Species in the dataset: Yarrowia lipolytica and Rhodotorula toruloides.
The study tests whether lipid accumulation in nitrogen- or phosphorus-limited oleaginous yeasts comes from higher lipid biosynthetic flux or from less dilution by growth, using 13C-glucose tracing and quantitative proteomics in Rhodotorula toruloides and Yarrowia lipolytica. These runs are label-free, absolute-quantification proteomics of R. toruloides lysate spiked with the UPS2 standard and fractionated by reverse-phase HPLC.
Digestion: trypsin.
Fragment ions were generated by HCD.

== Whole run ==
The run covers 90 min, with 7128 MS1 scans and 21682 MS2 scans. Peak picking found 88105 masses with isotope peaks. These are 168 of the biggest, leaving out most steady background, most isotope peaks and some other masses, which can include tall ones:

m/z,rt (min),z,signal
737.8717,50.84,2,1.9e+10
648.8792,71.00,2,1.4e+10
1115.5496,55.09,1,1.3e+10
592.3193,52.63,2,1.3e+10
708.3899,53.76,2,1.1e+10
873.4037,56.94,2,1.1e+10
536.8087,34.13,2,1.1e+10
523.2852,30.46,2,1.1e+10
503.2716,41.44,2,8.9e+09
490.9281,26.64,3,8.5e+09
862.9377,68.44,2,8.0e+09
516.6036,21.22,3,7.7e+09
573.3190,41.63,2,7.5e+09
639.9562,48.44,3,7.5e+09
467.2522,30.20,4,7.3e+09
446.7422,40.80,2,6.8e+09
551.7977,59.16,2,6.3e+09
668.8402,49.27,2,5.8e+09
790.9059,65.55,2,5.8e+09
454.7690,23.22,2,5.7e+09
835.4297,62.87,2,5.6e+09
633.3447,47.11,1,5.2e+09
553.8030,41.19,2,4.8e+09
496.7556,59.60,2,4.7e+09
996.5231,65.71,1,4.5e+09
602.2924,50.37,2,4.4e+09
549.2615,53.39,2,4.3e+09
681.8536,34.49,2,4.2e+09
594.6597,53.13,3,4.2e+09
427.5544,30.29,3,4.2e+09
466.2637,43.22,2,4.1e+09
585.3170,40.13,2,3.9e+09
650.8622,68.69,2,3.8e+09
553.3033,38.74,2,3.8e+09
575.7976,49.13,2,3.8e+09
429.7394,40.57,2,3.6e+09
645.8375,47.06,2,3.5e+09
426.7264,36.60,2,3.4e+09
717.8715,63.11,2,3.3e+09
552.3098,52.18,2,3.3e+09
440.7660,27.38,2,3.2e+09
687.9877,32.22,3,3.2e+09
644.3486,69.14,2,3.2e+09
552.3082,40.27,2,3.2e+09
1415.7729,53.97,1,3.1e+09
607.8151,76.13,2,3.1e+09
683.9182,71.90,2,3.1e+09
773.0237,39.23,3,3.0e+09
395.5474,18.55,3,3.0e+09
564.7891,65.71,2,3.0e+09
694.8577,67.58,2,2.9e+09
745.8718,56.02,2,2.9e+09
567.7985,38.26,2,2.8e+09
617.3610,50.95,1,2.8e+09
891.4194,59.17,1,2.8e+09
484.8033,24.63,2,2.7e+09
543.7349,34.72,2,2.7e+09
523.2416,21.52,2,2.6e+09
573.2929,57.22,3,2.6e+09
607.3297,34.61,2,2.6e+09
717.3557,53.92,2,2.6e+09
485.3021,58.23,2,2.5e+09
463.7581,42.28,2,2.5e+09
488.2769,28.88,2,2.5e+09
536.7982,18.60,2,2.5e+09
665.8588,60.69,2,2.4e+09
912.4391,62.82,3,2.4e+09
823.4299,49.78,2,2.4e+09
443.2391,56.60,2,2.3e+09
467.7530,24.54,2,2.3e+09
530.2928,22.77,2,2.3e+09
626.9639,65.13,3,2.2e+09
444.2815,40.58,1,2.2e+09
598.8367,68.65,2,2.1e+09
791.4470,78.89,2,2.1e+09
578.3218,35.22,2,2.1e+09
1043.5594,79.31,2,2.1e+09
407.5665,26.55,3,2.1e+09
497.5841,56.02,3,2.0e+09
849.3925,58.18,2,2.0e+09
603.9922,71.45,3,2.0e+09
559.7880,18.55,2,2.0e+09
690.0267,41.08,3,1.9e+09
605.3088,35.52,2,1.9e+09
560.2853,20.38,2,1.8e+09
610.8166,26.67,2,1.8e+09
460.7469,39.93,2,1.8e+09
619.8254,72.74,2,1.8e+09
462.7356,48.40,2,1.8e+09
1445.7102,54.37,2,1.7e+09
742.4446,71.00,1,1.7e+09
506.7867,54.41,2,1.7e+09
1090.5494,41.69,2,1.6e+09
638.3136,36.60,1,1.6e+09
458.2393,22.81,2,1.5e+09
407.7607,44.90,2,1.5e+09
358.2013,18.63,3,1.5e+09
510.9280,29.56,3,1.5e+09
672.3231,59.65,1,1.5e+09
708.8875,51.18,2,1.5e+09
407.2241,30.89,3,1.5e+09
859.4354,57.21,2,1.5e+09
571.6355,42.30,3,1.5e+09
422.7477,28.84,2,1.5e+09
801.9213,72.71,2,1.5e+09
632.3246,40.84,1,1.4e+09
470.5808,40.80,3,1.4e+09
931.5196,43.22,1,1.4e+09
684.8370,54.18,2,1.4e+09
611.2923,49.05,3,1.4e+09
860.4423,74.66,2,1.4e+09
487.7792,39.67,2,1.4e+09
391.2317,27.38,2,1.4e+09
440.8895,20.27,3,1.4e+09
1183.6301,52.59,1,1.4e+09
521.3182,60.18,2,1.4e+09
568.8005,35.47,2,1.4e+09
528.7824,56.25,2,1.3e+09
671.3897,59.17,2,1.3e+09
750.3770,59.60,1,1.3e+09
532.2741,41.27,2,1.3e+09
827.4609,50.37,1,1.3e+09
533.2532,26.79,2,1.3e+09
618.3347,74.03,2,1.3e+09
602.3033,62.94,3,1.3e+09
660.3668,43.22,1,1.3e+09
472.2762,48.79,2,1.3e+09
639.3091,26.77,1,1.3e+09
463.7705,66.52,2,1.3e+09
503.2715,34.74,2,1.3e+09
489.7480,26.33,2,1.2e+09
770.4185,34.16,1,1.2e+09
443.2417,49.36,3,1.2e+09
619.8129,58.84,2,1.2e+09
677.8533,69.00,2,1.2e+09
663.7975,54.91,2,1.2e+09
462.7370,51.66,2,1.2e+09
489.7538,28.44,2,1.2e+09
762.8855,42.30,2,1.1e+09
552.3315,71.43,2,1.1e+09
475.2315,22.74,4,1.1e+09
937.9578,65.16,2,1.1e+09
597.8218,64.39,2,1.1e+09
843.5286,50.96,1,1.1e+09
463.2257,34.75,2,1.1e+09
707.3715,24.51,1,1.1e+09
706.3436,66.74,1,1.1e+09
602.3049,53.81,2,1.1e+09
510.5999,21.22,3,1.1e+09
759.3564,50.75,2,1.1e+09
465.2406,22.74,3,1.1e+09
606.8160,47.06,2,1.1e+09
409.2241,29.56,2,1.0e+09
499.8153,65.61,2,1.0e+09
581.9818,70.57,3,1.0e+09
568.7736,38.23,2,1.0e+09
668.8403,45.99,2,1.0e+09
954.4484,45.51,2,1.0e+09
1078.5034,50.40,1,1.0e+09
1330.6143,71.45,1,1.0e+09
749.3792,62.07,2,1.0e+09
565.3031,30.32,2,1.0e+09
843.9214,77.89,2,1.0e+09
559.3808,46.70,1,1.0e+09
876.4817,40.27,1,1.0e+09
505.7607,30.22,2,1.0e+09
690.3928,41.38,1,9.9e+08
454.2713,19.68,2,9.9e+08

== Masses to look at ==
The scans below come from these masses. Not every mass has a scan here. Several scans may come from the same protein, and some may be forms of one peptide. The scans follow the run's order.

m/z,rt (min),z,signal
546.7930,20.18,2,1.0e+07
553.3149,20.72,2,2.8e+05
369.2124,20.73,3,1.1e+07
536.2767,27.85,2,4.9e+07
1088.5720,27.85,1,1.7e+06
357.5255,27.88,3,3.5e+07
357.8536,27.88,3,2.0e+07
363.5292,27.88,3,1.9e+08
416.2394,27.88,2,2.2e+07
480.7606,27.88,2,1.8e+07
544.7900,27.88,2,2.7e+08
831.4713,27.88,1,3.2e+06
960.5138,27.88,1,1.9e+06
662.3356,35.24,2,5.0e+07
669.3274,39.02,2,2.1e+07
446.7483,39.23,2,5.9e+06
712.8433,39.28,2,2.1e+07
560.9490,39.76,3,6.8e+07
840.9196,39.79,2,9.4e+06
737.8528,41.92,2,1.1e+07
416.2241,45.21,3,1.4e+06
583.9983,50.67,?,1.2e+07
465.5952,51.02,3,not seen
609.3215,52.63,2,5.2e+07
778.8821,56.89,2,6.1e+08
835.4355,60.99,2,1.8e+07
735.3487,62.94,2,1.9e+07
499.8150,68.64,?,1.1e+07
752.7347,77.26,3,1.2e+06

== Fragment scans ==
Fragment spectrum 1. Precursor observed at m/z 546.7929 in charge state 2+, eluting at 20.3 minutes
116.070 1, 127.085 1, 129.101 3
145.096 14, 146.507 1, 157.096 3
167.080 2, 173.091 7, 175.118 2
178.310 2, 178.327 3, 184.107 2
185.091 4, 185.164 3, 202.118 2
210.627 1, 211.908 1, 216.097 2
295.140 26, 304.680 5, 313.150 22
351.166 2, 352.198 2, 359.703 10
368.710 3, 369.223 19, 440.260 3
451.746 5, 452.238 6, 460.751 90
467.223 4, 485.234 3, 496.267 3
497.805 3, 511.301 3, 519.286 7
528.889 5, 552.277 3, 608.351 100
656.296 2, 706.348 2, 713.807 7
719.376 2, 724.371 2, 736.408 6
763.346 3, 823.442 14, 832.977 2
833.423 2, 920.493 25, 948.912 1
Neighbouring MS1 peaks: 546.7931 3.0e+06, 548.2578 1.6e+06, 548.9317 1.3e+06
Leading candidate: TAPSQPAAPPR
How sure: high, 99%
Competing matches: -
From: Pre-mRNA-processing factor 19 (FGENESH: predicted gene_1.769, A0A0K3C7T7)
Labelled peaks: 608.351 y6 | 460.751 y9 2+ | 295.140 internal PSQ-H2O | 920.493 y9 | 313.150 internal PSQ | 369.223 y3 | 145.096 a2 | 823.442 y8 | 173.091 b2 | 736.408 y7 | 452.238 y9-NH3 2+ | 451.746 y9-H2O 2+ | 304.680 y6 2+ | 467.223 b5-H2O | 185.091 internal PS | 511.301 y5 | 440.260 y4 | 552.277 internal PSQPAA | 496.267 y10 2+ | 485.234 b5 | 368.710 y7 2+ | 157.096 internal PS-CO | 352.198 y3-NH3 | 706.348 b8-H2O | 175.118 y1 | 216.097 internal SQ | 719.376 y7-NH3 | 167.080 internal PS-H2O

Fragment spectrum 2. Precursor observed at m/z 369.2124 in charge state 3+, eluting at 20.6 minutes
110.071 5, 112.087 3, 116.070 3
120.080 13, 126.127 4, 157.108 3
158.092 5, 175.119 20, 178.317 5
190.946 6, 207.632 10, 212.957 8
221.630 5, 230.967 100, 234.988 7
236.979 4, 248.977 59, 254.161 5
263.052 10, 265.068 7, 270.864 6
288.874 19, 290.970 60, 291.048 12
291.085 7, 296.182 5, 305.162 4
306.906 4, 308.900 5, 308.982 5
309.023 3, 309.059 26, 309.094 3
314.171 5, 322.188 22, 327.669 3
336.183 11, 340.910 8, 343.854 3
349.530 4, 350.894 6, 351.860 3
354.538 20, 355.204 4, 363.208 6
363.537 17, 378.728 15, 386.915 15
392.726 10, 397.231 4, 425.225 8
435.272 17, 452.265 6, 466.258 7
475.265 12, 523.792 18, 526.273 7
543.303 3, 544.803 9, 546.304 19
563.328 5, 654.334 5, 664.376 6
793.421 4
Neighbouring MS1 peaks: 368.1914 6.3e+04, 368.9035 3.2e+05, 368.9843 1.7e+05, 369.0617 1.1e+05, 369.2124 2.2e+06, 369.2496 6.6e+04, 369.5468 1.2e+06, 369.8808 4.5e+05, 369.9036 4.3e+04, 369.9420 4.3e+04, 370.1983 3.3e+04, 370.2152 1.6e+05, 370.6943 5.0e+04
Leading candidate: RRETQLFR
How sure: high, 99%
Competing matches: -
From: CENP-C homolog (FGENESH: predicted gene_7.229, A0A0K3CGB9)
Labelled peaks: 322.188 y2 | 175.119 y1 | 546.304 y4-NH3 | 435.272 y3 | 363.537 prec-NH3 3+ | 120.080 imm(F) | 475.265 y7 2+ | 336.183 b5 2+ | 392.726 b6 2+ | 425.225 b3-NH3 | 526.273 b4-NH3 | 466.258 b7 2+ | 363.208 prec-H2O 3+ | 664.376 y5 | 221.630 b3 2+ | 158.092 y1-NH3 | 563.328 y4 | 654.334 b5-NH3 | 296.182 b2-NH3 | 305.162 y2-NH3 | 793.421 y6 | 543.303 b4 | 157.108 b2 2+ | 327.669 b5-NH3 2+ | 112.087 imm(R-NH3)

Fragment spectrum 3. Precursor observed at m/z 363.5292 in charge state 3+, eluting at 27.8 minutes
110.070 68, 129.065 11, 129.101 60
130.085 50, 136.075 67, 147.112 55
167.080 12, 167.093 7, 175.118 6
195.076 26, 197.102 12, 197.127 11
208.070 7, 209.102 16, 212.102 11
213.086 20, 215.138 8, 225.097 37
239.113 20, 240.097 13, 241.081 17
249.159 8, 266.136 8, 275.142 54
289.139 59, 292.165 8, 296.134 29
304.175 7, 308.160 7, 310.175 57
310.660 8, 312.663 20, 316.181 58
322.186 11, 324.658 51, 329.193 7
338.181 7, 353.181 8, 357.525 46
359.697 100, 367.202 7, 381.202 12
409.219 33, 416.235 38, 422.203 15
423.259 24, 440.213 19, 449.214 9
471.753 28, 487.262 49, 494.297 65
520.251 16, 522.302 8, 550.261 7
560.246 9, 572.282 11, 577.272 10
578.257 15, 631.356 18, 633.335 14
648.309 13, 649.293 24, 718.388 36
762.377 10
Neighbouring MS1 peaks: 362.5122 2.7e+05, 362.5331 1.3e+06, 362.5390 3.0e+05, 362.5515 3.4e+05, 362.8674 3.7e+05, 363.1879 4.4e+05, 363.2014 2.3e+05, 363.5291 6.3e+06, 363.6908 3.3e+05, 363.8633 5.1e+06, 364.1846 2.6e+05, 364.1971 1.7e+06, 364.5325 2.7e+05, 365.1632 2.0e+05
Leading candidate: QELSHALYK
How sure: high, 99%
Competing matches: -
From: Pre-mRNA-processing factor 19 (FGENESH: predicted gene_1.769, A0A0K3C7T7)
Labelled peaks: 359.697 y6 2+ | 110.070 imm(H) | 136.075 imm(Y) | 494.297 y4 | 129.101 y1-H2O | 289.139 b5-H2O 2+ | 316.181 y5 2+ | 310.175 y2 | 147.112 y1 | 324.658 b6-H2O 2+ | 130.085 y1-NH3 | 357.525 prec-H2O 3+ | 416.235 y7 2+ | 225.097 internal SH | 718.388 y6 | 409.219 internal LSHA | 296.134 internal SHA | 471.753 y8-H2O 2+ | 649.293 b6-NH3 | 423.259 y3 | 440.213 b4-H2O | 631.356 y5 | 241.081 b2-NH3 | 209.102 internal HA | 578.257 b5-NH3 | 240.097 b2-H2O | 648.309 b6-H2O | 381.202 b7-H2O 2+ | 197.102 internal SH-CO | 322.186 internal HAL | 577.272 b5-H2O | 762.377 b7-NH3 | 292.165 y2-H2O | 353.181 b3-H2O | 338.181 internal LSH

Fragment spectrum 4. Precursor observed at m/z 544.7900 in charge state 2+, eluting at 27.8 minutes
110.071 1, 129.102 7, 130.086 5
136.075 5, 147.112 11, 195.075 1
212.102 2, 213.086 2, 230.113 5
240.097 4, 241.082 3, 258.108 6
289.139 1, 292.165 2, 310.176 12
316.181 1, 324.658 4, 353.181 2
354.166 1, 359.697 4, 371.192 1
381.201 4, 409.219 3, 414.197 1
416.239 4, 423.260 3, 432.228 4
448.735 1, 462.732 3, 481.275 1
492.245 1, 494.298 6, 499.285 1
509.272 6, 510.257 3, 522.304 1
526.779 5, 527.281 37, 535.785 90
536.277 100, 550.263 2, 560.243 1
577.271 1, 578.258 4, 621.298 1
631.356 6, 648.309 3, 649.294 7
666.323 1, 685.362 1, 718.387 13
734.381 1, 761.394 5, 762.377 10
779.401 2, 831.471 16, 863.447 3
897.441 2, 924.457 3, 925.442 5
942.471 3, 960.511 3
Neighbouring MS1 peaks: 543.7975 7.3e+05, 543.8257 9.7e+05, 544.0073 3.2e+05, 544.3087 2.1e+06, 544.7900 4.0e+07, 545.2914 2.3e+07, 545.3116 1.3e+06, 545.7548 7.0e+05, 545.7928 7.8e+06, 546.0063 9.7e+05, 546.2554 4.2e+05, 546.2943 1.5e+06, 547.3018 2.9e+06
The same neutral mass as scan 3, in a different charge state and at about the same time. Shared peaks include that scan's y2, y3, y4, y5, y5 2+, y6, y6 2+ and y7 2+.
Leading candidate: QELSHALYK
How sure: high, 99%
Competing matches: -
From: Pre-mRNA-processing factor 19 (FGENESH: predicted gene_1.769, A0A0K3C7T7)
Labelled peaks: 536.277 prec-NH3 2+ | 535.785 prec-H2O 2+ | 831.471 y7 | 718.387 y6 | 310.176 y2 | 147.112 y1 | 762.377 b7-NH3 | 649.294 b6-NH3 | 129.102 y1-H2O | 494.298 y4 | 631.356 y5 | 258.108 b2 | 761.394 b7-H2O | 925.442 b8-NH3 | 230.113 a2 | 130.086 y1-NH3 | 136.075 imm(Y) | 416.239 y7 2+ | 578.258 b5-NH3 | 324.658 b6-H2O 2+ | 381.201 b7-H2O 2+ | 240.097 b2-H2O | 359.697 y6 2+ | 648.309 b6-H2O | 423.260 y3 | 960.511 y8 | 409.219 internal LSHA | 241.082 b2-NH3 | 462.732 b8-H2O 2+ | 924.457 b8-H2O | 942.471 b8 | 779.401 b7 | 292.165 y2-H2O | 353.181 b3-H2O | 354.166 b3-NH3 | 371.192 b3 | 577.271 b5-H2O | 110.071 imm(H) | 289.139 b5-H2O 2+ | 666.323 b6 | 316.181 y5 2+

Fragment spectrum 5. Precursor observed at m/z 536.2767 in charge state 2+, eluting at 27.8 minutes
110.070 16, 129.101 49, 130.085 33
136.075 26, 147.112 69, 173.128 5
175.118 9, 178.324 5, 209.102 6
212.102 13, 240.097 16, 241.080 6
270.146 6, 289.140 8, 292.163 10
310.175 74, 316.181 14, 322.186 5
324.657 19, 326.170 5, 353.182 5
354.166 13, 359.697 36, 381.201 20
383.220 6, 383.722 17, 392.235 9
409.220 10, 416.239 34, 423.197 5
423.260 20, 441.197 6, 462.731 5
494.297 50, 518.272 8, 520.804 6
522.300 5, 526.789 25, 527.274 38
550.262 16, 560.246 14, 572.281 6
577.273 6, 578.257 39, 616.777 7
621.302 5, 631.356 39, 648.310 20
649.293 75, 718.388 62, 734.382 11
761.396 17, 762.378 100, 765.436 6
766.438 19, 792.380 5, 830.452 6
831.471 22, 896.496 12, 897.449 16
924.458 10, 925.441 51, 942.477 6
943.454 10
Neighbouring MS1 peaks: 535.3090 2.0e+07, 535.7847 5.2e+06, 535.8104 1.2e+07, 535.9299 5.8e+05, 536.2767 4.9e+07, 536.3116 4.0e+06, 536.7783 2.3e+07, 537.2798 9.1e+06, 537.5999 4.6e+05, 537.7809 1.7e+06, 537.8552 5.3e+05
Compared with scan 4, the neutral mass is about 17.03 Da lighter. Shared peaks include scan 4's y3, y4, y5, y5 2+, y6, y6 2+, y7 and y7 2+. Moved by the same mass: that scan's b2 to 241.080, b3 to 354.166, b6 to 649.293, b7 to 762.378, b8 to 925.441.
Leading candidate: (-17.03)-QELSHALYK
How sure: high, 99%
Competing matches: -
From: Pre-mRNA-processing factor 19 (FGENESH: predicted gene_1.769, A0A0K3C7T7)
Labelled peaks: 762.378 b7 | 649.293 b6 | 310.175 y2 | 147.112 y1 | 718.388 y6 | 925.441 b8 | 494.297 y4 | 129.101 y1-H2O | 578.257 b5 | 631.356 y5 | 527.274 prec-H2O 2+ | 359.697 y6 2+ | 416.239 y7 2+ | 130.085 y1-NH3 | 136.075 imm(Y) | 831.471 y7 | 423.260 y3 | 110.070 imm(H) | 550.262 a5 | 897.449 a8 | 560.246 b5-H2O | 316.181 y5 2+ | 354.166 b3 | 734.382 a7 | 409.220 internal LSHA | 292.163 y2-H2O | 241.080 b2 | 441.197 b4 | 209.102 internal HA | 621.302 a6 | 326.170 a3 | 322.186 internal HAL

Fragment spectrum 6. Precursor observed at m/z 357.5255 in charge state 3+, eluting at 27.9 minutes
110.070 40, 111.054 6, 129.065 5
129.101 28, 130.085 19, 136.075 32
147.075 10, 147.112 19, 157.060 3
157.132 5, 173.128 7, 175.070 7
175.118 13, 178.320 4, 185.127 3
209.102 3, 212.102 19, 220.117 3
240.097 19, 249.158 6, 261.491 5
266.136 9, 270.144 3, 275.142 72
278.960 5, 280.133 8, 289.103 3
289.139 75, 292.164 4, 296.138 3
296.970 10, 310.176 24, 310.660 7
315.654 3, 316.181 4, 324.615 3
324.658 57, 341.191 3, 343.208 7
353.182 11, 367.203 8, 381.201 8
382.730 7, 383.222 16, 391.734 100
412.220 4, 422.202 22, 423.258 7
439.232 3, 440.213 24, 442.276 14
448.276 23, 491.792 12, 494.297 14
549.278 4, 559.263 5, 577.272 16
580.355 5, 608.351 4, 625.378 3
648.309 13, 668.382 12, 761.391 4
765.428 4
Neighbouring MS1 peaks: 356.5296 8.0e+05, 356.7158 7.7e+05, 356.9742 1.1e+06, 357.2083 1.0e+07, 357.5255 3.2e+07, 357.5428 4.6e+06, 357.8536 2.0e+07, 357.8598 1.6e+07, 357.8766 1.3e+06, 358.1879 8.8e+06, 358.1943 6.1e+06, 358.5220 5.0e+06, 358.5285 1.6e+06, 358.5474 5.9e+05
Leading candidate: QELS(-18.01)HALYK
How sure: low, 45%
Competing matches: QE(-18.01)LSHALYK, low, 40%
The doubt is over which residue is modified.
From: Pre-mRNA-processing factor 19 (FGENESH: predicted gene_1.769, A0A0K3C7T7)
Labelled peaks (top candidate): 289.139 b5 2+ | 324.658 b6 2+ | 110.070 imm(H) | 136.075 imm(Y) | 129.101 y1-H2O | 310.176 y2 | 440.213 b4 | 422.202 b4-H2O | 130.085 y1-NH3 | 147.112 y1 | 240.097 b2-H2O | 577.272 b5 | 494.297 y4 | 648.309 b6 | 353.182 b3-H2O | 381.201 b7 2+ | 280.133 b5-H2O 2+ | 423.258 y3 | 559.263 b5-H2O | 157.132 internal AL-CO | 292.164 y2-H2O | 761.391 b7 | 549.278 a5 | 412.220 a4 | 316.181 y5 2+ | 209.102 internal HA | 315.654 b6-H2O 2+ | 185.127 internal AL

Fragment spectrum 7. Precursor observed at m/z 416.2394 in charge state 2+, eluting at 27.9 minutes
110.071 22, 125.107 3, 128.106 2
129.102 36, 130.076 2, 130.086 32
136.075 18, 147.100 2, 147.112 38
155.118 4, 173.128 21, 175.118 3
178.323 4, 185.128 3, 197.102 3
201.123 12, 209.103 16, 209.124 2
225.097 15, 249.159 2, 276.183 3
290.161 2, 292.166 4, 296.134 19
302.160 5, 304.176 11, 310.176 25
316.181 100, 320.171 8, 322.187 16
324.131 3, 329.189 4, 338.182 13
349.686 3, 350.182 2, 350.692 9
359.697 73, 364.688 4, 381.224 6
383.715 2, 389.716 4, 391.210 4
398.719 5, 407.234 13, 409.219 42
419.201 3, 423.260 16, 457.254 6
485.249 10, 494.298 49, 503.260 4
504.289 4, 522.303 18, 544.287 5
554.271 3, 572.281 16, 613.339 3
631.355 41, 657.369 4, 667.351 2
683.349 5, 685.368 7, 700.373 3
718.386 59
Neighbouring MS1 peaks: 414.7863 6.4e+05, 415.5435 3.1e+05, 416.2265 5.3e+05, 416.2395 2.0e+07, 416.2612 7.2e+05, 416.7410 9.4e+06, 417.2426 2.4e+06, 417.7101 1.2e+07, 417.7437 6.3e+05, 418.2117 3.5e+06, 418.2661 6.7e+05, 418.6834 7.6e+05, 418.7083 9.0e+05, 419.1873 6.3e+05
Compared with scan 4, the neutral mass is about 257.10 Da lighter. The two peak together, so the shorter may have broken off the longer in the ion source. Shared peaks include scan 4's y1, y2, y3, y4, y5, y5 2+, y6 and y6 2+. Shifted by that mass: scan 4's b6 to 409.219 (b4 here), b7 to 522.303 (b5 here), b8 to 685.368 (b6 here).
Leading candidate: LSHALYK
How sure: high, 99%
Competing matches: -
From: Pre-mRNA-processing factor 19 (FGENESH: predicted gene_1.769, A0A0K3C7T7)
Labelled peaks: 316.181 y5 2+ | 359.697 y6 2+ | 718.386 y6 | 494.298 y4 | 409.219 b4 | 631.355 y5 | 147.112 y1 | 129.102 y1-H2O | 130.086 y1-NH3 | 310.176 y2 | 110.071 imm(H) | 173.128 a2 | 296.134 internal SHA | 136.075 imm(Y) | 522.303 b5 | 322.187 internal HAL | 209.103 internal HA | 423.260 y3 | 225.097 internal SH | 407.234 prec-H2O 2+ | 338.182 b3 | 201.123 b2 | 485.249 internal HALY | 350.692 y6-H2O 2+ | 320.171 b3-H2O | 685.368 b6 | 381.224 a4 | 504.289 b5-H2O | 657.369 a6 | 292.166 y2-H2O | 391.210 b4-H2O | 700.373 y6-H2O | 197.102 internal SH-CO | 185.128 internal AL | 667.351 b6-H2O

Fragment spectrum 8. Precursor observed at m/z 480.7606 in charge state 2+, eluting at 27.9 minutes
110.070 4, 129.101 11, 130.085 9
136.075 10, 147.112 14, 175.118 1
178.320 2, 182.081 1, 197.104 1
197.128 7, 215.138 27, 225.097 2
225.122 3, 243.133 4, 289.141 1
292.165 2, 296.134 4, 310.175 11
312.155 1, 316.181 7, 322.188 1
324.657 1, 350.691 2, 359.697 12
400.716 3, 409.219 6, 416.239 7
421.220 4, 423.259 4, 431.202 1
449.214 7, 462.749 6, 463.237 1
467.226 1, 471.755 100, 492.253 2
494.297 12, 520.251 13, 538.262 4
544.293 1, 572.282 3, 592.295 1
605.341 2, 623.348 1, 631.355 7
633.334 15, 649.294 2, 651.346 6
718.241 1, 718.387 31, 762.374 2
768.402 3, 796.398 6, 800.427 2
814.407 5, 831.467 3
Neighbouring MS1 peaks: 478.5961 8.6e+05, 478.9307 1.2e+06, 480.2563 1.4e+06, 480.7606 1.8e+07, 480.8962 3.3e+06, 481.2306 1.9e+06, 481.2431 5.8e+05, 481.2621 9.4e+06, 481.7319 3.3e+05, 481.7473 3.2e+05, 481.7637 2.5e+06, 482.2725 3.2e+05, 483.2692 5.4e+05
Against scan 4, this peptide measures about 128.06 Da lighter. The two peak together, so the shorter may have broken off the longer in the ion source. The peaks in common include that scan's y3, y4, y5, y5 2+, y6, y6 2+, y7 and y7 2+. Moved by the same mass: that scan's b3 to 243.133 (b2 here), b6 to 538.262 (b5 here), b7 to 651.346 (b6 here), b8 to 814.407 (b7 here).
Leading candidate: ELSHALYK
How sure: high, 99%
Competing matches: -
From: Pre-mRNA-processing factor 19 (FGENESH: predicted gene_1.769, A0A0K3C7T7)
Labelled peaks: 471.755 prec-H2O 2+ | 718.387 y6 | 215.138 a2 | 633.334 b6-H2O | 147.112 y1 | 520.251 b5-H2O | 359.697 y6 2+ | 494.297 y4 | 129.101 y1-H2O | 310.175 y2 | 136.075 imm(Y) | 130.085 y1-NH3 | 416.239 y7 2+ | 631.355 y5 | 316.181 y5 2+ | 449.214 b4-H2O | 651.346 b6 | 409.219 internal LSHA | 796.398 b7-H2O | 814.407 b7 | 423.259 y3 | 538.262 b5 | 243.133 b2 | 296.134 internal SHA | 110.070 imm(H) | 225.122 b2-H2O | 831.467 y7 | 292.165 y2-H2O | 225.097 internal SH | 350.691 y6-H2O 2+ | 467.226 b4 | 312.155 b3-H2O | 197.104 internal SH-CO | 623.348 a6 | 322.188 internal HAL

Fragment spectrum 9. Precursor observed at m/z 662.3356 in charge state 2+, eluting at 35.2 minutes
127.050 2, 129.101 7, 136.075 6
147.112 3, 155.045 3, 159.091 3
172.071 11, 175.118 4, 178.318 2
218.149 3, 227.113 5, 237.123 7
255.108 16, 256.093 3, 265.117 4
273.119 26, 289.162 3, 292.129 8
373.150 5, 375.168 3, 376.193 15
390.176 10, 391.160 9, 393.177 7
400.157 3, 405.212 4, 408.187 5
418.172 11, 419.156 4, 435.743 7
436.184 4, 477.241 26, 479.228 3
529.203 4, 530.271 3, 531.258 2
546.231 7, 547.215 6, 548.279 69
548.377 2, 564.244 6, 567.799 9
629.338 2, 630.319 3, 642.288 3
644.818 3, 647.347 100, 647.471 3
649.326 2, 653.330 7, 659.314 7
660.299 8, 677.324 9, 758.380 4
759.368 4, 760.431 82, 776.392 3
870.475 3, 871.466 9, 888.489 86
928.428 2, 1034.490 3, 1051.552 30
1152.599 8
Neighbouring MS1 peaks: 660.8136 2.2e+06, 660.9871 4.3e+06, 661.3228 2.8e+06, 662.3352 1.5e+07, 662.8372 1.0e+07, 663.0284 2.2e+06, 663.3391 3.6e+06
Leading candidate: GNTYQIVATSNR
How sure: high, 99%
Competing matches: -
From: CENP-C homolog (FGENESH: predicted gene_7.229, A0A0K3CGB9)
Labelled peaks: 647.347 y6 | 888.489 y8 | 760.431 y7 | 548.279 y5 | 1051.552 y9 | 477.241 y4 | 273.119 b3 | 255.108 b3-H2O | 376.193 y3 | 418.172 b4-H2O | 172.071 b2 | 567.799 y10-H2O 2+ | 871.466 y8-NH3 | 677.324 b6 | 1152.599 y10 | 660.299 b6-NH3 | 292.129 internal YQ | 435.743 y8-H2O 2+ | 393.177 internal TYQ | 546.231 b5-H2O | 653.330 prec-H2O 2+ | 659.314 b6-H2O | 237.123 internal TY-CO | 564.244 b5 | 547.215 b5-NH3 | 136.075 imm(Y) | 408.187 a4 | 175.118 y1 | 759.368 b7-NH3 | 419.156 b4-NH3 | 436.184 b4 | 405.212 internal YQI | 758.380 b7-H2O | 265.117 internal TY | 530.271 y5-H2O | 256.093 b3-NH3 | 289.162 y2 | 155.045 b2-NH3 | 870.475 y8-H2O | 375.168 internal TYQ-H2O | 776.392 b7 | 630.319 y6-NH3 | 649.326 a6 | 629.338 y6-H2O

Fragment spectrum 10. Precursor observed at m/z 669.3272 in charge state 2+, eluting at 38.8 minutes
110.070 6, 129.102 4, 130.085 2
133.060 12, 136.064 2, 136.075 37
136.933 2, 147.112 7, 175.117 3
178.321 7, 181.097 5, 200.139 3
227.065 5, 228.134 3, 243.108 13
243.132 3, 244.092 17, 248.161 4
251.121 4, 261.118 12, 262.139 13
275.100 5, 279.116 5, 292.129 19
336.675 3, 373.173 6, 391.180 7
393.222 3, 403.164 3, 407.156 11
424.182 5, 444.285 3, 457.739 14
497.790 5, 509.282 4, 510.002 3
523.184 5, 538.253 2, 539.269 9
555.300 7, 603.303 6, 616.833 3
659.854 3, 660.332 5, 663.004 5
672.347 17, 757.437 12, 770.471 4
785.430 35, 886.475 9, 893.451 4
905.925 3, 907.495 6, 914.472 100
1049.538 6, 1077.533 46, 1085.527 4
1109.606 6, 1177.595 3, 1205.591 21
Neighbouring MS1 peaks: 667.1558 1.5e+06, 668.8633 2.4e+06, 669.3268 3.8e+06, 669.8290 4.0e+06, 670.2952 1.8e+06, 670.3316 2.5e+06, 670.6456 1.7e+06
Leading candidate: RPPSAYIEYQN
How sure: high, 99%
Competing matches: -
From: Hmg20b-like protein (Rt10032_c01g0308, A0A511K7G7)
Labelled peaks: 914.472 b8 | 1077.533 b9 | 136.075 imm(Y) | 785.430 b7 | 1205.591 b10 | 292.129 internal YQ | 244.092 y2-NH3 | 672.347 b6 | 457.739 b8 2+ | 243.108 y2-H2O | 757.437 a7 | 133.060 y1 | 261.118 y2 | 407.156 y3-NH3 | 886.475 a8 | 539.269 b9 2+ | 603.303 b10 2+ | 1049.538 a9 | 424.182 y3 | 509.282 b5 | 1177.595 a10 | 336.675 b6 2+ | 243.132 internal IE | 393.222 b7 2+

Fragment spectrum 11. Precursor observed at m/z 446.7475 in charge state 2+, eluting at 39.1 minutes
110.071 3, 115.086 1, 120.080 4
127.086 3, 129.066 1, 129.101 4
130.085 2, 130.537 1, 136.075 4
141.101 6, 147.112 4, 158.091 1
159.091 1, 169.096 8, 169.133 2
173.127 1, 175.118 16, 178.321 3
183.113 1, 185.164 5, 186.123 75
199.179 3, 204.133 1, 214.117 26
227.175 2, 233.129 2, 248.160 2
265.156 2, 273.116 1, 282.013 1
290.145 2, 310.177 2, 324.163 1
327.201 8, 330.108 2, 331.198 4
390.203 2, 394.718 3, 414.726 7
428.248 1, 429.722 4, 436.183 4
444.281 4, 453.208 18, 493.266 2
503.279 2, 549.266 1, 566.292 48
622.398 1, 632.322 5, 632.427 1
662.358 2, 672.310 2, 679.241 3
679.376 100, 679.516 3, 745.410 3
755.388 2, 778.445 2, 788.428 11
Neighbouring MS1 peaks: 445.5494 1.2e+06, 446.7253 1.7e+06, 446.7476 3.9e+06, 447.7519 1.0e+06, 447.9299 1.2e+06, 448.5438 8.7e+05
Leading candidate: NVILYDR
How sure: high, 99%
Competing matches: -
From: Pre-mRNA-processing factor 19 (FGENESH: predicted gene_1.769, A0A0K3C7T7)
Labelled peaks: 679.376 y5 | 186.123 a2 | 566.292 y4 | 214.117 b2 | 453.208 y3 | 175.118 y1 | 327.201 b3 | 436.183 y3-NH3 | 136.075 imm(Y) | 199.179 internal IL-CO | 290.145 y2 | 227.175 internal IL | 310.177 b3-NH3 | 778.445 y6 | 158.091 y1-NH3 | 549.266 y4-NH3 | 273.116 y2-NH3

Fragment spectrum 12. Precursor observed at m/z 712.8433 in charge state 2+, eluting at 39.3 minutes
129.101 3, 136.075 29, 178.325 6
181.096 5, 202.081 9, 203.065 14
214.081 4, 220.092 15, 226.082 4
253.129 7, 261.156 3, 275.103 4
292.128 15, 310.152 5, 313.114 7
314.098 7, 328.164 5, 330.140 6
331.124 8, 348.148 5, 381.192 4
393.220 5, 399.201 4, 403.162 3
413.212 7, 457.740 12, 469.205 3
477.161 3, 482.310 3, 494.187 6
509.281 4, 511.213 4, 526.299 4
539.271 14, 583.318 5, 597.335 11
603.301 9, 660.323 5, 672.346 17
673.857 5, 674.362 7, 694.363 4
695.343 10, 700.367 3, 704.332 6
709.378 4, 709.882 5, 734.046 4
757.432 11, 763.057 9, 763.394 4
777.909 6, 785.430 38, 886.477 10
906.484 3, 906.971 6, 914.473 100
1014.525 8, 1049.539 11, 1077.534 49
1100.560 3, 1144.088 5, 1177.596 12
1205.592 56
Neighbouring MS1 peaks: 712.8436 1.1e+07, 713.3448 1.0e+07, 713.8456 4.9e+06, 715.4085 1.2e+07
Compared with scan 10, this peptide measures about 87.03 Da heavier. Recurring here: that scan's b7, b7 2+, b8, b8 2+, b9, b9 2+, b10 and b10 2+. Moved by the same mass: scan 10's y1 to 220.092 (y2 here), y2 to 348.148 (y3 here), y3 to 511.213 (y4 here).
Leading candidate: RPPSAYIEYQNS
How sure: high, 99%
Competing matches: -
From: Hmg20b-like protein (Rt10032_c01g0308, A0A511K7G7)
Labelled peaks: 914.473 b8 | 1205.592 b10 | 1077.534 b9 | 785.430 b7 | 136.075 imm(Y) | 672.346 b6 | 292.128 internal YQ | 220.092 y2 | 203.065 y2-NH3 | 539.271 b9 2+ | 457.740 b8 2+ | 1177.596 a10 | 1049.539 a9 | 757.432 a7 | 886.477 a8 | 603.301 b10 2+ | 202.081 y2-H2O | 331.124 y3-NH3 | 330.140 y3-H2O | 704.332 prec-NH3 2+ | 494.187 y4-NH3 | 393.220 b7 2+ | 328.164 b6-NH3 2+ | 348.148 y3 | 660.323 b11 2+ | 511.213 y4 | 509.281 b5

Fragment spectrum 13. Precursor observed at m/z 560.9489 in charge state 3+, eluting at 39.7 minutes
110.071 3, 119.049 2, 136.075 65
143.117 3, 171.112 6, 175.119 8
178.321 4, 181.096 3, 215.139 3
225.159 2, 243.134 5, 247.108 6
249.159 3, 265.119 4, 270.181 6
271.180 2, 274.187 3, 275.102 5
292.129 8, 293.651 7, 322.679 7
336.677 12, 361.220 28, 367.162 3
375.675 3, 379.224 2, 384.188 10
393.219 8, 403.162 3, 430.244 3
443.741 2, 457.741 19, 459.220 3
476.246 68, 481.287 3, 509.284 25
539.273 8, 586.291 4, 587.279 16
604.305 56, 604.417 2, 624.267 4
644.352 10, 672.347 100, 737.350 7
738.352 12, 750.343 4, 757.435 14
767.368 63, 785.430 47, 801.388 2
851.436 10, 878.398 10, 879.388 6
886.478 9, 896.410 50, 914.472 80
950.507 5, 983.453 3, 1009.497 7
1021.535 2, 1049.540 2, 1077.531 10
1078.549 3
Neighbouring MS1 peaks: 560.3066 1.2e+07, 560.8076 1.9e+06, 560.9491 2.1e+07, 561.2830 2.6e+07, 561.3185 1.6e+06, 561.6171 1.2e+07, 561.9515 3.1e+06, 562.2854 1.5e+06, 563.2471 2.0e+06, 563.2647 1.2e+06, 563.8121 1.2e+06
Compared with scan 12, this peptide measures about 256.15 Da heavier. Shared peaks include scan 12's b5, b6, b7, b7 2+, b8, b8 2+, b9 and b9 2+. Shifted by that mass: scan 12's y2 to 476.246 (y4 here), y3 to 604.305 (y5 here), y4 to 767.368 (y6 here).
Leading candidate: RPPSAYIEYQN(+0.98)SVR
How sure: high, 99%
Competing matches: -
From: Hmg20b-like protein (Rt10032_c01g0308, A0A511K7G7)
Labelled peaks: 672.347 b6 | 914.472 b8 | 476.246 y4 | 136.075 imm(Y) | 767.368 y6 | 604.305 y5 | 896.410 y7 | 785.430 b7 | 361.220 y3 | 509.284 b5 | 457.741 b8 2+ | 587.279 y5-NH3 | 757.435 a7 | 336.677 b6 2+ | 384.188 y6 2+ | 878.398 y7-H2O | 644.352 a6 | 1077.531 b9 | 886.478 a8 | 175.119 y1 | 539.273 b9 2+ | 292.129 internal YQ | 393.219 b7 2+ | 1009.497 y8 | 293.651 y5-H2O 2+ | 879.388 y7-NH3 | 243.134 internal IE | 586.291 y5-H2O | 750.343 y6-NH3 | 459.220 y4-NH3 | 481.287 a5 | 274.187 y2 | 375.675 y6-NH3 2+ | 215.139 internal IE-CO | 1049.540 a9

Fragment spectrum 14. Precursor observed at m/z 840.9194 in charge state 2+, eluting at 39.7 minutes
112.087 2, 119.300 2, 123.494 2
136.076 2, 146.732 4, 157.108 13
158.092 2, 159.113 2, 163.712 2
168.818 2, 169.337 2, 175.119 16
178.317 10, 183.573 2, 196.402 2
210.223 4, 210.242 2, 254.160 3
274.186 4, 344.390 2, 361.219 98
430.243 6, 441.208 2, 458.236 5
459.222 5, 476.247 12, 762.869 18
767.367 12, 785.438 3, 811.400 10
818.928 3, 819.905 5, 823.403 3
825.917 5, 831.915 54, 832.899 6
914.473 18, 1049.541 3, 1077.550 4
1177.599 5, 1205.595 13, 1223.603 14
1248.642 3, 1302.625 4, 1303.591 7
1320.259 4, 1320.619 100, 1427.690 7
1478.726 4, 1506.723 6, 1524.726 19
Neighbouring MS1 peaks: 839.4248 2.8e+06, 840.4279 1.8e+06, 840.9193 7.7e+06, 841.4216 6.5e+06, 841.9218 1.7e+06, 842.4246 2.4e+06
The same neutral mass as scan 13, in a different charge state and at about the same time. The peaks in common include that scan's b7, b8, y1, y2, y3, y4 and y6.
Leading candidate: RPPSAYIEYQN(+0.98)SVR
How sure: high, 99%
Competing matches: -
From: Hmg20b-like protein (Rt10032_c01g0308, A0A511K7G7)
Labelled peaks: 1320.619 b11 | 361.219 y3 | 831.915 prec-H2O 2+ | 1524.726 y13 | 762.869 y13 2+ | 914.473 b8 | 175.119 y1 | 1205.595 b10 | 157.108 y1-H2O | 767.367 y6 | 476.247 y4 | 1427.690 y12 | 1303.591 b11-NH3 | 1506.723 b13 | 458.236 y4-H2O | 459.222 y4-NH3 | 1177.599 a10 | 1302.625 b11-H2O | 274.186 y2 | 1478.726 a13 | 785.438 b7 | 254.160 b2 | 136.076 imm(Y) | 112.087 imm(R-NH3) | 158.092 y1-NH3

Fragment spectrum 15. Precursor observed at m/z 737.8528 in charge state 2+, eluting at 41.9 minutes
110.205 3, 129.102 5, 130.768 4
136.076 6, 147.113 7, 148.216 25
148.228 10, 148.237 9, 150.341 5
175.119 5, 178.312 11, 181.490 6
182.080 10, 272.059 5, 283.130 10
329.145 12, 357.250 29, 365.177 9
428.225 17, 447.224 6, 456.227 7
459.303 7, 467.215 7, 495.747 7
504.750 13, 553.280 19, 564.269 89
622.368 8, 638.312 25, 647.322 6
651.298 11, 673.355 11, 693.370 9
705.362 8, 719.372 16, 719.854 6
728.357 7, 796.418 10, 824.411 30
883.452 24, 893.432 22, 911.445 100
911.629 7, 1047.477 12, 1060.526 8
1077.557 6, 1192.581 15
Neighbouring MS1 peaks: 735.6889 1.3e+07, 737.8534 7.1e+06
Leading candidate: SPSRPPAMSPPSTY
How sure: high, 99%
Competing matches: -
From: Uncharacterized protein (FGENESH: predicted gene_2.483, A0A0K3C995)
Labelled peaks: 911.445 b9 | 564.269 y5 | 824.411 b8 | 638.312 b13-H2O 2+ | 883.452 a9 | 893.432 b9-H2O | 553.280 b11 2+ | 428.225 b4 | 1192.581 b12 | 504.750 b10 2+ | 1047.477 y10 | 651.298 y6 | 796.418 a8 | 182.080 y1 | 283.130 y2 | 693.370 b7 | 467.215 y4 | 495.747 b10-H2O 2+ | 456.227 b9 2+ | 647.322 b13 2+ | 447.224 b9-H2O 2+ | 136.076 imm(Y)

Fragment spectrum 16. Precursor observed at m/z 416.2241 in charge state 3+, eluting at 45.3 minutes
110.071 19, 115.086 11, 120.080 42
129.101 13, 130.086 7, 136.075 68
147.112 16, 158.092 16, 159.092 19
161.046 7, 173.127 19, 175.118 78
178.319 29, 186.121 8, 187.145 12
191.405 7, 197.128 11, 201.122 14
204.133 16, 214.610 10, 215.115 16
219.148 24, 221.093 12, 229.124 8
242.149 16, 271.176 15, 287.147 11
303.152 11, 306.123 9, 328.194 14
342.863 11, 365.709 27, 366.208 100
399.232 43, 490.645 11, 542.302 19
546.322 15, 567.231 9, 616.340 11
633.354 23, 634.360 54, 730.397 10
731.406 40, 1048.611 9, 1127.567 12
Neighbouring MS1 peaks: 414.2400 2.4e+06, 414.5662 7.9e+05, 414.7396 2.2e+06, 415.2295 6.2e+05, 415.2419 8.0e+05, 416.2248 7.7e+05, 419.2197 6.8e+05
Leading candidate: no reliable match

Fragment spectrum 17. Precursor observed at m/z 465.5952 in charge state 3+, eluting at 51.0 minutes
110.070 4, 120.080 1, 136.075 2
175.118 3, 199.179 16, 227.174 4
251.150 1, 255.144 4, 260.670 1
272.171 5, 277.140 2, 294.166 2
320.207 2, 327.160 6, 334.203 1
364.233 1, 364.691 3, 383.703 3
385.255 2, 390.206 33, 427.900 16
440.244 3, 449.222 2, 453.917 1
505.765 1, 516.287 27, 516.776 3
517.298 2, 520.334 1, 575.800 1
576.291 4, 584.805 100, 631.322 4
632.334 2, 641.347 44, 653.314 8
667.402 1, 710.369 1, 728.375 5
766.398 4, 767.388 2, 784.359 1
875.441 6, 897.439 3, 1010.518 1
Leading candidate: ILHRFPDMLPR
How sure: high, 99%
Competing matches: -
From: RHTO0S16e04984g1_1 (RHTO0S_16e04984g, A0A061BEA5)
Labelled peaks: 584.805 y9 2+ | 641.347 y10 2+ | 390.206 y9 3+ | 427.900 y10 3+ | 199.179 a2 | 875.441 y7 | 272.171 y2 | 728.375 y6 | 255.144 y2-NH3 | 576.291 y9-NH3 2+ | 110.070 imm(H) | 631.322 y5 | 227.174 b2 | 440.244 b7 2+ | 175.118 y1 | 364.691 y6 2+ | 385.255 y3 | 294.166 internal HR | 632.334 y10-H2O 2+ | 1010.518 b8 | 667.402 b5 | 364.233 b3 | 520.334 b4 | 710.369 y6-H2O | 334.203 b5 2+ | 251.150 internal LH | 575.800 y9-H2O 2+ | 260.670 b4 2+ | 120.080 imm(F) | 505.765 b8 2+

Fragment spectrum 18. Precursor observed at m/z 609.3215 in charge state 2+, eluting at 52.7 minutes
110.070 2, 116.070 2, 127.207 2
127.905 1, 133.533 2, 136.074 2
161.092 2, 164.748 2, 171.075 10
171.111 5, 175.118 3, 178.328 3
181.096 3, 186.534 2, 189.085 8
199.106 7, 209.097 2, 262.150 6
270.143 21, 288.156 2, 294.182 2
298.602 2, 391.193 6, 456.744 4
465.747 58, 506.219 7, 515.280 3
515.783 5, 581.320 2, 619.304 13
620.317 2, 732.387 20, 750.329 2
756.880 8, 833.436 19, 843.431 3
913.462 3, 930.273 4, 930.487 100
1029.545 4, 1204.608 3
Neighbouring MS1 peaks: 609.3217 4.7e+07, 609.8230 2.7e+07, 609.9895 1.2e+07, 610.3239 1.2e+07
Leading candidate: STVPTLLDESR
How sure: high, 99%
Competing matches: -
From: RHTO0S13e03972g1_1 (RHTO0S_13e03972g, A0A061BGC5)
Labelled peaks: 930.487 y8 | 465.747 y8 2+ | 270.143 b3-H2O | 732.387 y6 | 833.436 y7 | 619.304 y5 | 171.075 b2-H2O | 189.085 b2 | 506.219 y4 | 199.106 internal PT | 391.193 y3 | 262.150 y2 | 171.111 internal PT-CO | 456.744 y8-H2O 2+ | 1029.545 y9 | 515.280 y9 2+ | 913.462 y8-NH3 | 175.118 y1 | 181.096 internal PT-H2O | 288.156 b3 | 161.092 a2

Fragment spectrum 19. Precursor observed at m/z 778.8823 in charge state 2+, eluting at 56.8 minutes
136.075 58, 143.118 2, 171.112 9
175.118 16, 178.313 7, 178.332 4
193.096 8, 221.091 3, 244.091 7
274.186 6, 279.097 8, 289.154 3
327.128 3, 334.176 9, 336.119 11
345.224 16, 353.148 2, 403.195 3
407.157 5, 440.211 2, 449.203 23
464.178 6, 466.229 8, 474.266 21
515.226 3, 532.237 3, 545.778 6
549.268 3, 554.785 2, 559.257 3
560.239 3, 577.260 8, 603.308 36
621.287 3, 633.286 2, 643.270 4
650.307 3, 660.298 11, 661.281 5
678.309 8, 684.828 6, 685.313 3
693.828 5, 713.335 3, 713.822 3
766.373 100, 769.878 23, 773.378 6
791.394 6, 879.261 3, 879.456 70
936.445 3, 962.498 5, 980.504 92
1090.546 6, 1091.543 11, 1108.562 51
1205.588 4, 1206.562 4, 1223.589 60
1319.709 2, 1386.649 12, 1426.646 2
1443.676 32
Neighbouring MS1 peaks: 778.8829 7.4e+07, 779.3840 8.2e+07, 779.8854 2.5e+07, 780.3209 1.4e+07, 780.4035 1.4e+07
Leading candidate: IGYDQTLYEEAVR
How sure: high, 99%
Competing matches: -
From: Nascent polypeptide-associated complex subunit alpha-like UBA domain-containing protein (AAT19DRAFT_15601, A0A2T0A7P1)
Labelled peaks: 766.373 y6 | 980.504 y8 | 879.456 y7 | 1223.589 y10 | 136.075 imm(Y) | 1108.562 y9 | 603.308 y5 | 1443.676 y12 | 769.878 prec-H2O 2+ | 449.203 b4 | 474.266 y4 | 175.118 y1 | 345.224 y3 | 1386.649 y11 | 1091.543 y9-NH3 | 336.119 internal GYD | 660.298 b6-H2O | 171.112 b2 | 334.176 b3 | 678.309 b6 | 193.096 internal GY-CO | 577.260 b5 | 279.097 internal YD | 244.091 internal DQ | 545.778 y9-H2O 2+ | 773.378 b7-H2O | 274.186 y2 | 791.394 b7 | 1090.546 y9-H2O | 464.178 internal GYDQ | 684.828 y11-H2O 2+ | 661.281 b6-NH3 | 407.157 internal YDQ | 693.828 y11 2+ | 962.498 y8-H2O | 1206.562 y10-NH3 | 1205.588 y10-H2O | 685.313 y11-NH3 2+ | 713.335 y12-H2O 2+ | 936.445 b8-H2O | 559.257 b5-H2O | 221.091 internal GY | 713.822 y12-NH3 2+ | 560.239 b5-NH3 | 549.268 a5 | 554.785 y9 2+ | 143.118 a2 | 1426.646 y12-NH3

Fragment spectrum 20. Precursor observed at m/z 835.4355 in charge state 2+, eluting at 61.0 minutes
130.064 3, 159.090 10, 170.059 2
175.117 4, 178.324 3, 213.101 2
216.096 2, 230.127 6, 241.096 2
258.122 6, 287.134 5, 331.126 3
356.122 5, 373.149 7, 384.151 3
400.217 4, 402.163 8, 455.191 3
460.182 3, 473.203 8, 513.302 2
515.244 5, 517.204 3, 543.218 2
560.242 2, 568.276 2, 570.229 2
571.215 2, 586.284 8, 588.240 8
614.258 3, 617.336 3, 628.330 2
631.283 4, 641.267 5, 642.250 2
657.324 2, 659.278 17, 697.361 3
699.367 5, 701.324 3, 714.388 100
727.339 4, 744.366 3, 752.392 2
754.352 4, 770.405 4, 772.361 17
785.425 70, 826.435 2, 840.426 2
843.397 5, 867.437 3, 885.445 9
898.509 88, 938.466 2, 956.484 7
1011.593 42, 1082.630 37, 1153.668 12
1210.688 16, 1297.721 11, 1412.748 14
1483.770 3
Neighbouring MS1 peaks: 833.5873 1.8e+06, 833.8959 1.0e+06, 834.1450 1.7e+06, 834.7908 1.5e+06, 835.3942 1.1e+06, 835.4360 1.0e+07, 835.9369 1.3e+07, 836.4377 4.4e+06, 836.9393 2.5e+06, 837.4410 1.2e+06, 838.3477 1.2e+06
Leading candidate: WADSGAAILAPGGSIQR
How sure: high, 99%
Competing matches: -
From: Nascent polypeptide-associated complex subunit alpha-like UBA domain-containing protein (AAT19DRAFT_15601, A0A2T0A7P1)
Labelled peaks: 714.388 y7 | 898.509 y9 | 785.425 y8 | 1011.593 y10 | 1082.630 y11 | 772.361 b8 | 659.278 b7 | 1210.688 y13 | 1412.748 y15 | 1153.668 y12 | 1297.721 y14 | 159.090 imm(W) | 885.445 b9 | 588.240 b6 | 956.484 b10 | 373.149 b3 | 230.127 a2 | 258.122 b2 | 641.267 b7-H2O | 287.134 internal SGAA | 754.352 b8-H2O | 175.117 y1 | 631.283 a7 | 697.361 y7-NH3 | 744.366 a8 | 867.437 b9-H2O | 517.204 b5 | 460.182 b4 | 617.336 y6 | 331.126 internal ADSG | 570.229 b6-H2O | 826.435 prec-H2O 2+ | 938.466 b10-H2O | 216.096 internal SGA | 560.242 a6

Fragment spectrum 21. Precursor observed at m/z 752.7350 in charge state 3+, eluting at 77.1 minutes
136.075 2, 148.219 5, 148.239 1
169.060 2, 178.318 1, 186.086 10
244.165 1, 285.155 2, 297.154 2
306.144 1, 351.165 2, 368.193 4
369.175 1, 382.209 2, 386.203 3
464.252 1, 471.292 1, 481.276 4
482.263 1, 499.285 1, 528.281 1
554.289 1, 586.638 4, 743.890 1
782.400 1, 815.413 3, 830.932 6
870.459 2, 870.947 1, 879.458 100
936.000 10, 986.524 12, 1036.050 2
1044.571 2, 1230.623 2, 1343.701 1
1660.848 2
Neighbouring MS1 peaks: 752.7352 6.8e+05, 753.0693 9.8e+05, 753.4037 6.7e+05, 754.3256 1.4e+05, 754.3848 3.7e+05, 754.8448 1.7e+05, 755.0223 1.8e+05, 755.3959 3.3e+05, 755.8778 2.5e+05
Leading candidate: ANVTLPPGYIWGVTSNRWPK
How sure: high, 99%
Competing matches: -
From: Uncharacterized protein (FGENESH: predicted gene_2.483, A0A0K3C995)
Labelled peaks: 879.458 y15 2+ | 986.524 y17 2+ | 936.000 y16 2+ | 186.086 b2 | 830.932 y14 2+ | 368.193 b4-H2O | 481.276 b5-H2O | 386.203 b4 | 1230.623 y10 | 285.155 b3 | 1036.050 y18 2+ | 169.060 b2-NH3 | 136.075 imm(Y) | 870.459 y7-H2O | 1660.848 y14 | 369.175 b4-NH3 | 499.285 b5 | 482.263 b5-NH3 | 782.400 y13 2+ | 244.165 y2 | 471.292 a5 | 1343.701 y11 | 870.947 y15-NH3 2+ | 528.281 internal PPGYI

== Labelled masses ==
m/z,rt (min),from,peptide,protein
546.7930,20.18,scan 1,TAPSQPAAPPR,Pre-mRNA-processing factor 19 (A0A0K3C7T7)
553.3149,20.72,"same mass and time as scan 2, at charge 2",RRETQLFR,CENP-C homolog (A0A0K3CGB9)
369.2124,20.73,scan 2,RRETQLFR,CENP-C homolog (A0A0K3CGB9)
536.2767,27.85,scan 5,(-17.03)-QELSHALYK,Pre-mRNA-processing factor 19 (A0A0K3C7T7)
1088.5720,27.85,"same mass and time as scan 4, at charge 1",QELSHALYK,Pre-mRNA-processing factor 19 (A0A0K3C7T7)
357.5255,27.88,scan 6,QELS(-18.01)HALYK (site uncertain),Pre-mRNA-processing factor 19 (A0A0K3C7T7)
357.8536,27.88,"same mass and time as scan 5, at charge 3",(-17.03)-QELSHALYK,Pre-mRNA-processing factor 19 (A0A0K3C7T7)
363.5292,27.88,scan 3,QELSHALYK,Pre-mRNA-processing factor 19 (A0A0K3C7T7)
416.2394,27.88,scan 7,LSHALYK,Pre-mRNA-processing factor 19 (A0A0K3C7T7)
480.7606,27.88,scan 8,ELSHALYK,Pre-mRNA-processing factor 19 (A0A0K3C7T7)
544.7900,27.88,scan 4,QELSHALYK,Pre-mRNA-processing factor 19 (A0A0K3C7T7)
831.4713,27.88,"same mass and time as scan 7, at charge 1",LSHALYK,Pre-mRNA-processing factor 19 (A0A0K3C7T7)
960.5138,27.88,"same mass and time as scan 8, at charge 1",ELSHALYK,Pre-mRNA-processing factor 19 (A0A0K3C7T7)
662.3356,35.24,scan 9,GNTYQIVATSNR,CENP-C homolog (A0A0K3CGB9)
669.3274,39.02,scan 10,RPPSAYIEYQN,Hmg20b-like protein (A0A511K7G7)
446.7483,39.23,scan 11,NVILYDR,Pre-mRNA-processing factor 19 (A0A0K3C7T7)
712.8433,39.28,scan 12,RPPSAYIEYQNS,Hmg20b-like protein (A0A511K7G7)
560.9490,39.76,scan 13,RPPSAYIEYQN(+0.98)SVR,Hmg20b-like protein (A0A511K7G7)
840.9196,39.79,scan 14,RPPSAYIEYQN(+0.98)SVR,Hmg20b-like protein (A0A511K7G7)
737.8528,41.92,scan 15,SPSRPPAMSPPSTY,Uncharacterized protein (A0A0K3C995)
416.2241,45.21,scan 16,unlabelled,-
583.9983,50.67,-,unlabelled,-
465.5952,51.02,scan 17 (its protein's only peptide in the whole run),ILHRFPDMLPR,RHTO0S16e04984g1_1 (A0A061BEA5) (rests on one peptide)
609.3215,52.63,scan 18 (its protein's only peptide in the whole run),STVPTLLDESR,RHTO0S13e03972g1_1 (A0A061BGC5) (rests on one peptide)
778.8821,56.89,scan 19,IGYDQTLYEEAVR,Nascent polypeptide-associated complex subunit alpha-like UBA domain-containing protein (A0A2T0A7P1)
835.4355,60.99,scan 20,WADSGAAILAPGGSIQR,Nascent polypeptide-associated complex subunit alpha-like UBA domain-containing protein (A0A2T0A7P1)
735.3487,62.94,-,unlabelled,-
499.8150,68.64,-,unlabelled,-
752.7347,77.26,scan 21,ANVTLPPGYIWGVTSNRWPK,Uncharacterized protein (A0A0K3C995)

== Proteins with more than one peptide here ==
- Scans 1, 3, 4, 5, 6, 7, 8 and 11: 5 peptides of Pre-mRNA-processing factor 19 (FGENESH: predicted gene_1.769, A0A0K3C7T7). These scans cover residues 57-67, 104-112 and 242-248 of its 1389 residues.
- Scans 2 and 9: 2 peptides of CENP-C homolog (FGENESH: predicted gene_7.229, A0A0K3CGB9). These scans cover residues 151-158 and 700-711 of its 757 residues.
- Scans 10, 12, 13 and 14: 3 peptides of Hmg20b-like protein (Rt10032_c01g0308, A0A511K7G7). These scans cover residues 112-125 of its 279 residues.
- Scans 15 and 21: 2 peptides of Uncharacterized protein (FGENESH: predicted gene_2.483, A0A0K3C995). These scans cover residues 316-335 and 863-876 of its 1086 residues.
- Scans 19 and 20: 2 peptides of Nascent polypeptide-associated complex subunit alpha-like UBA domain-containing protein (AAT19DRAFT_15601, A0A2T0A7P1). These scans cover residues 59-88 of its 177 residues.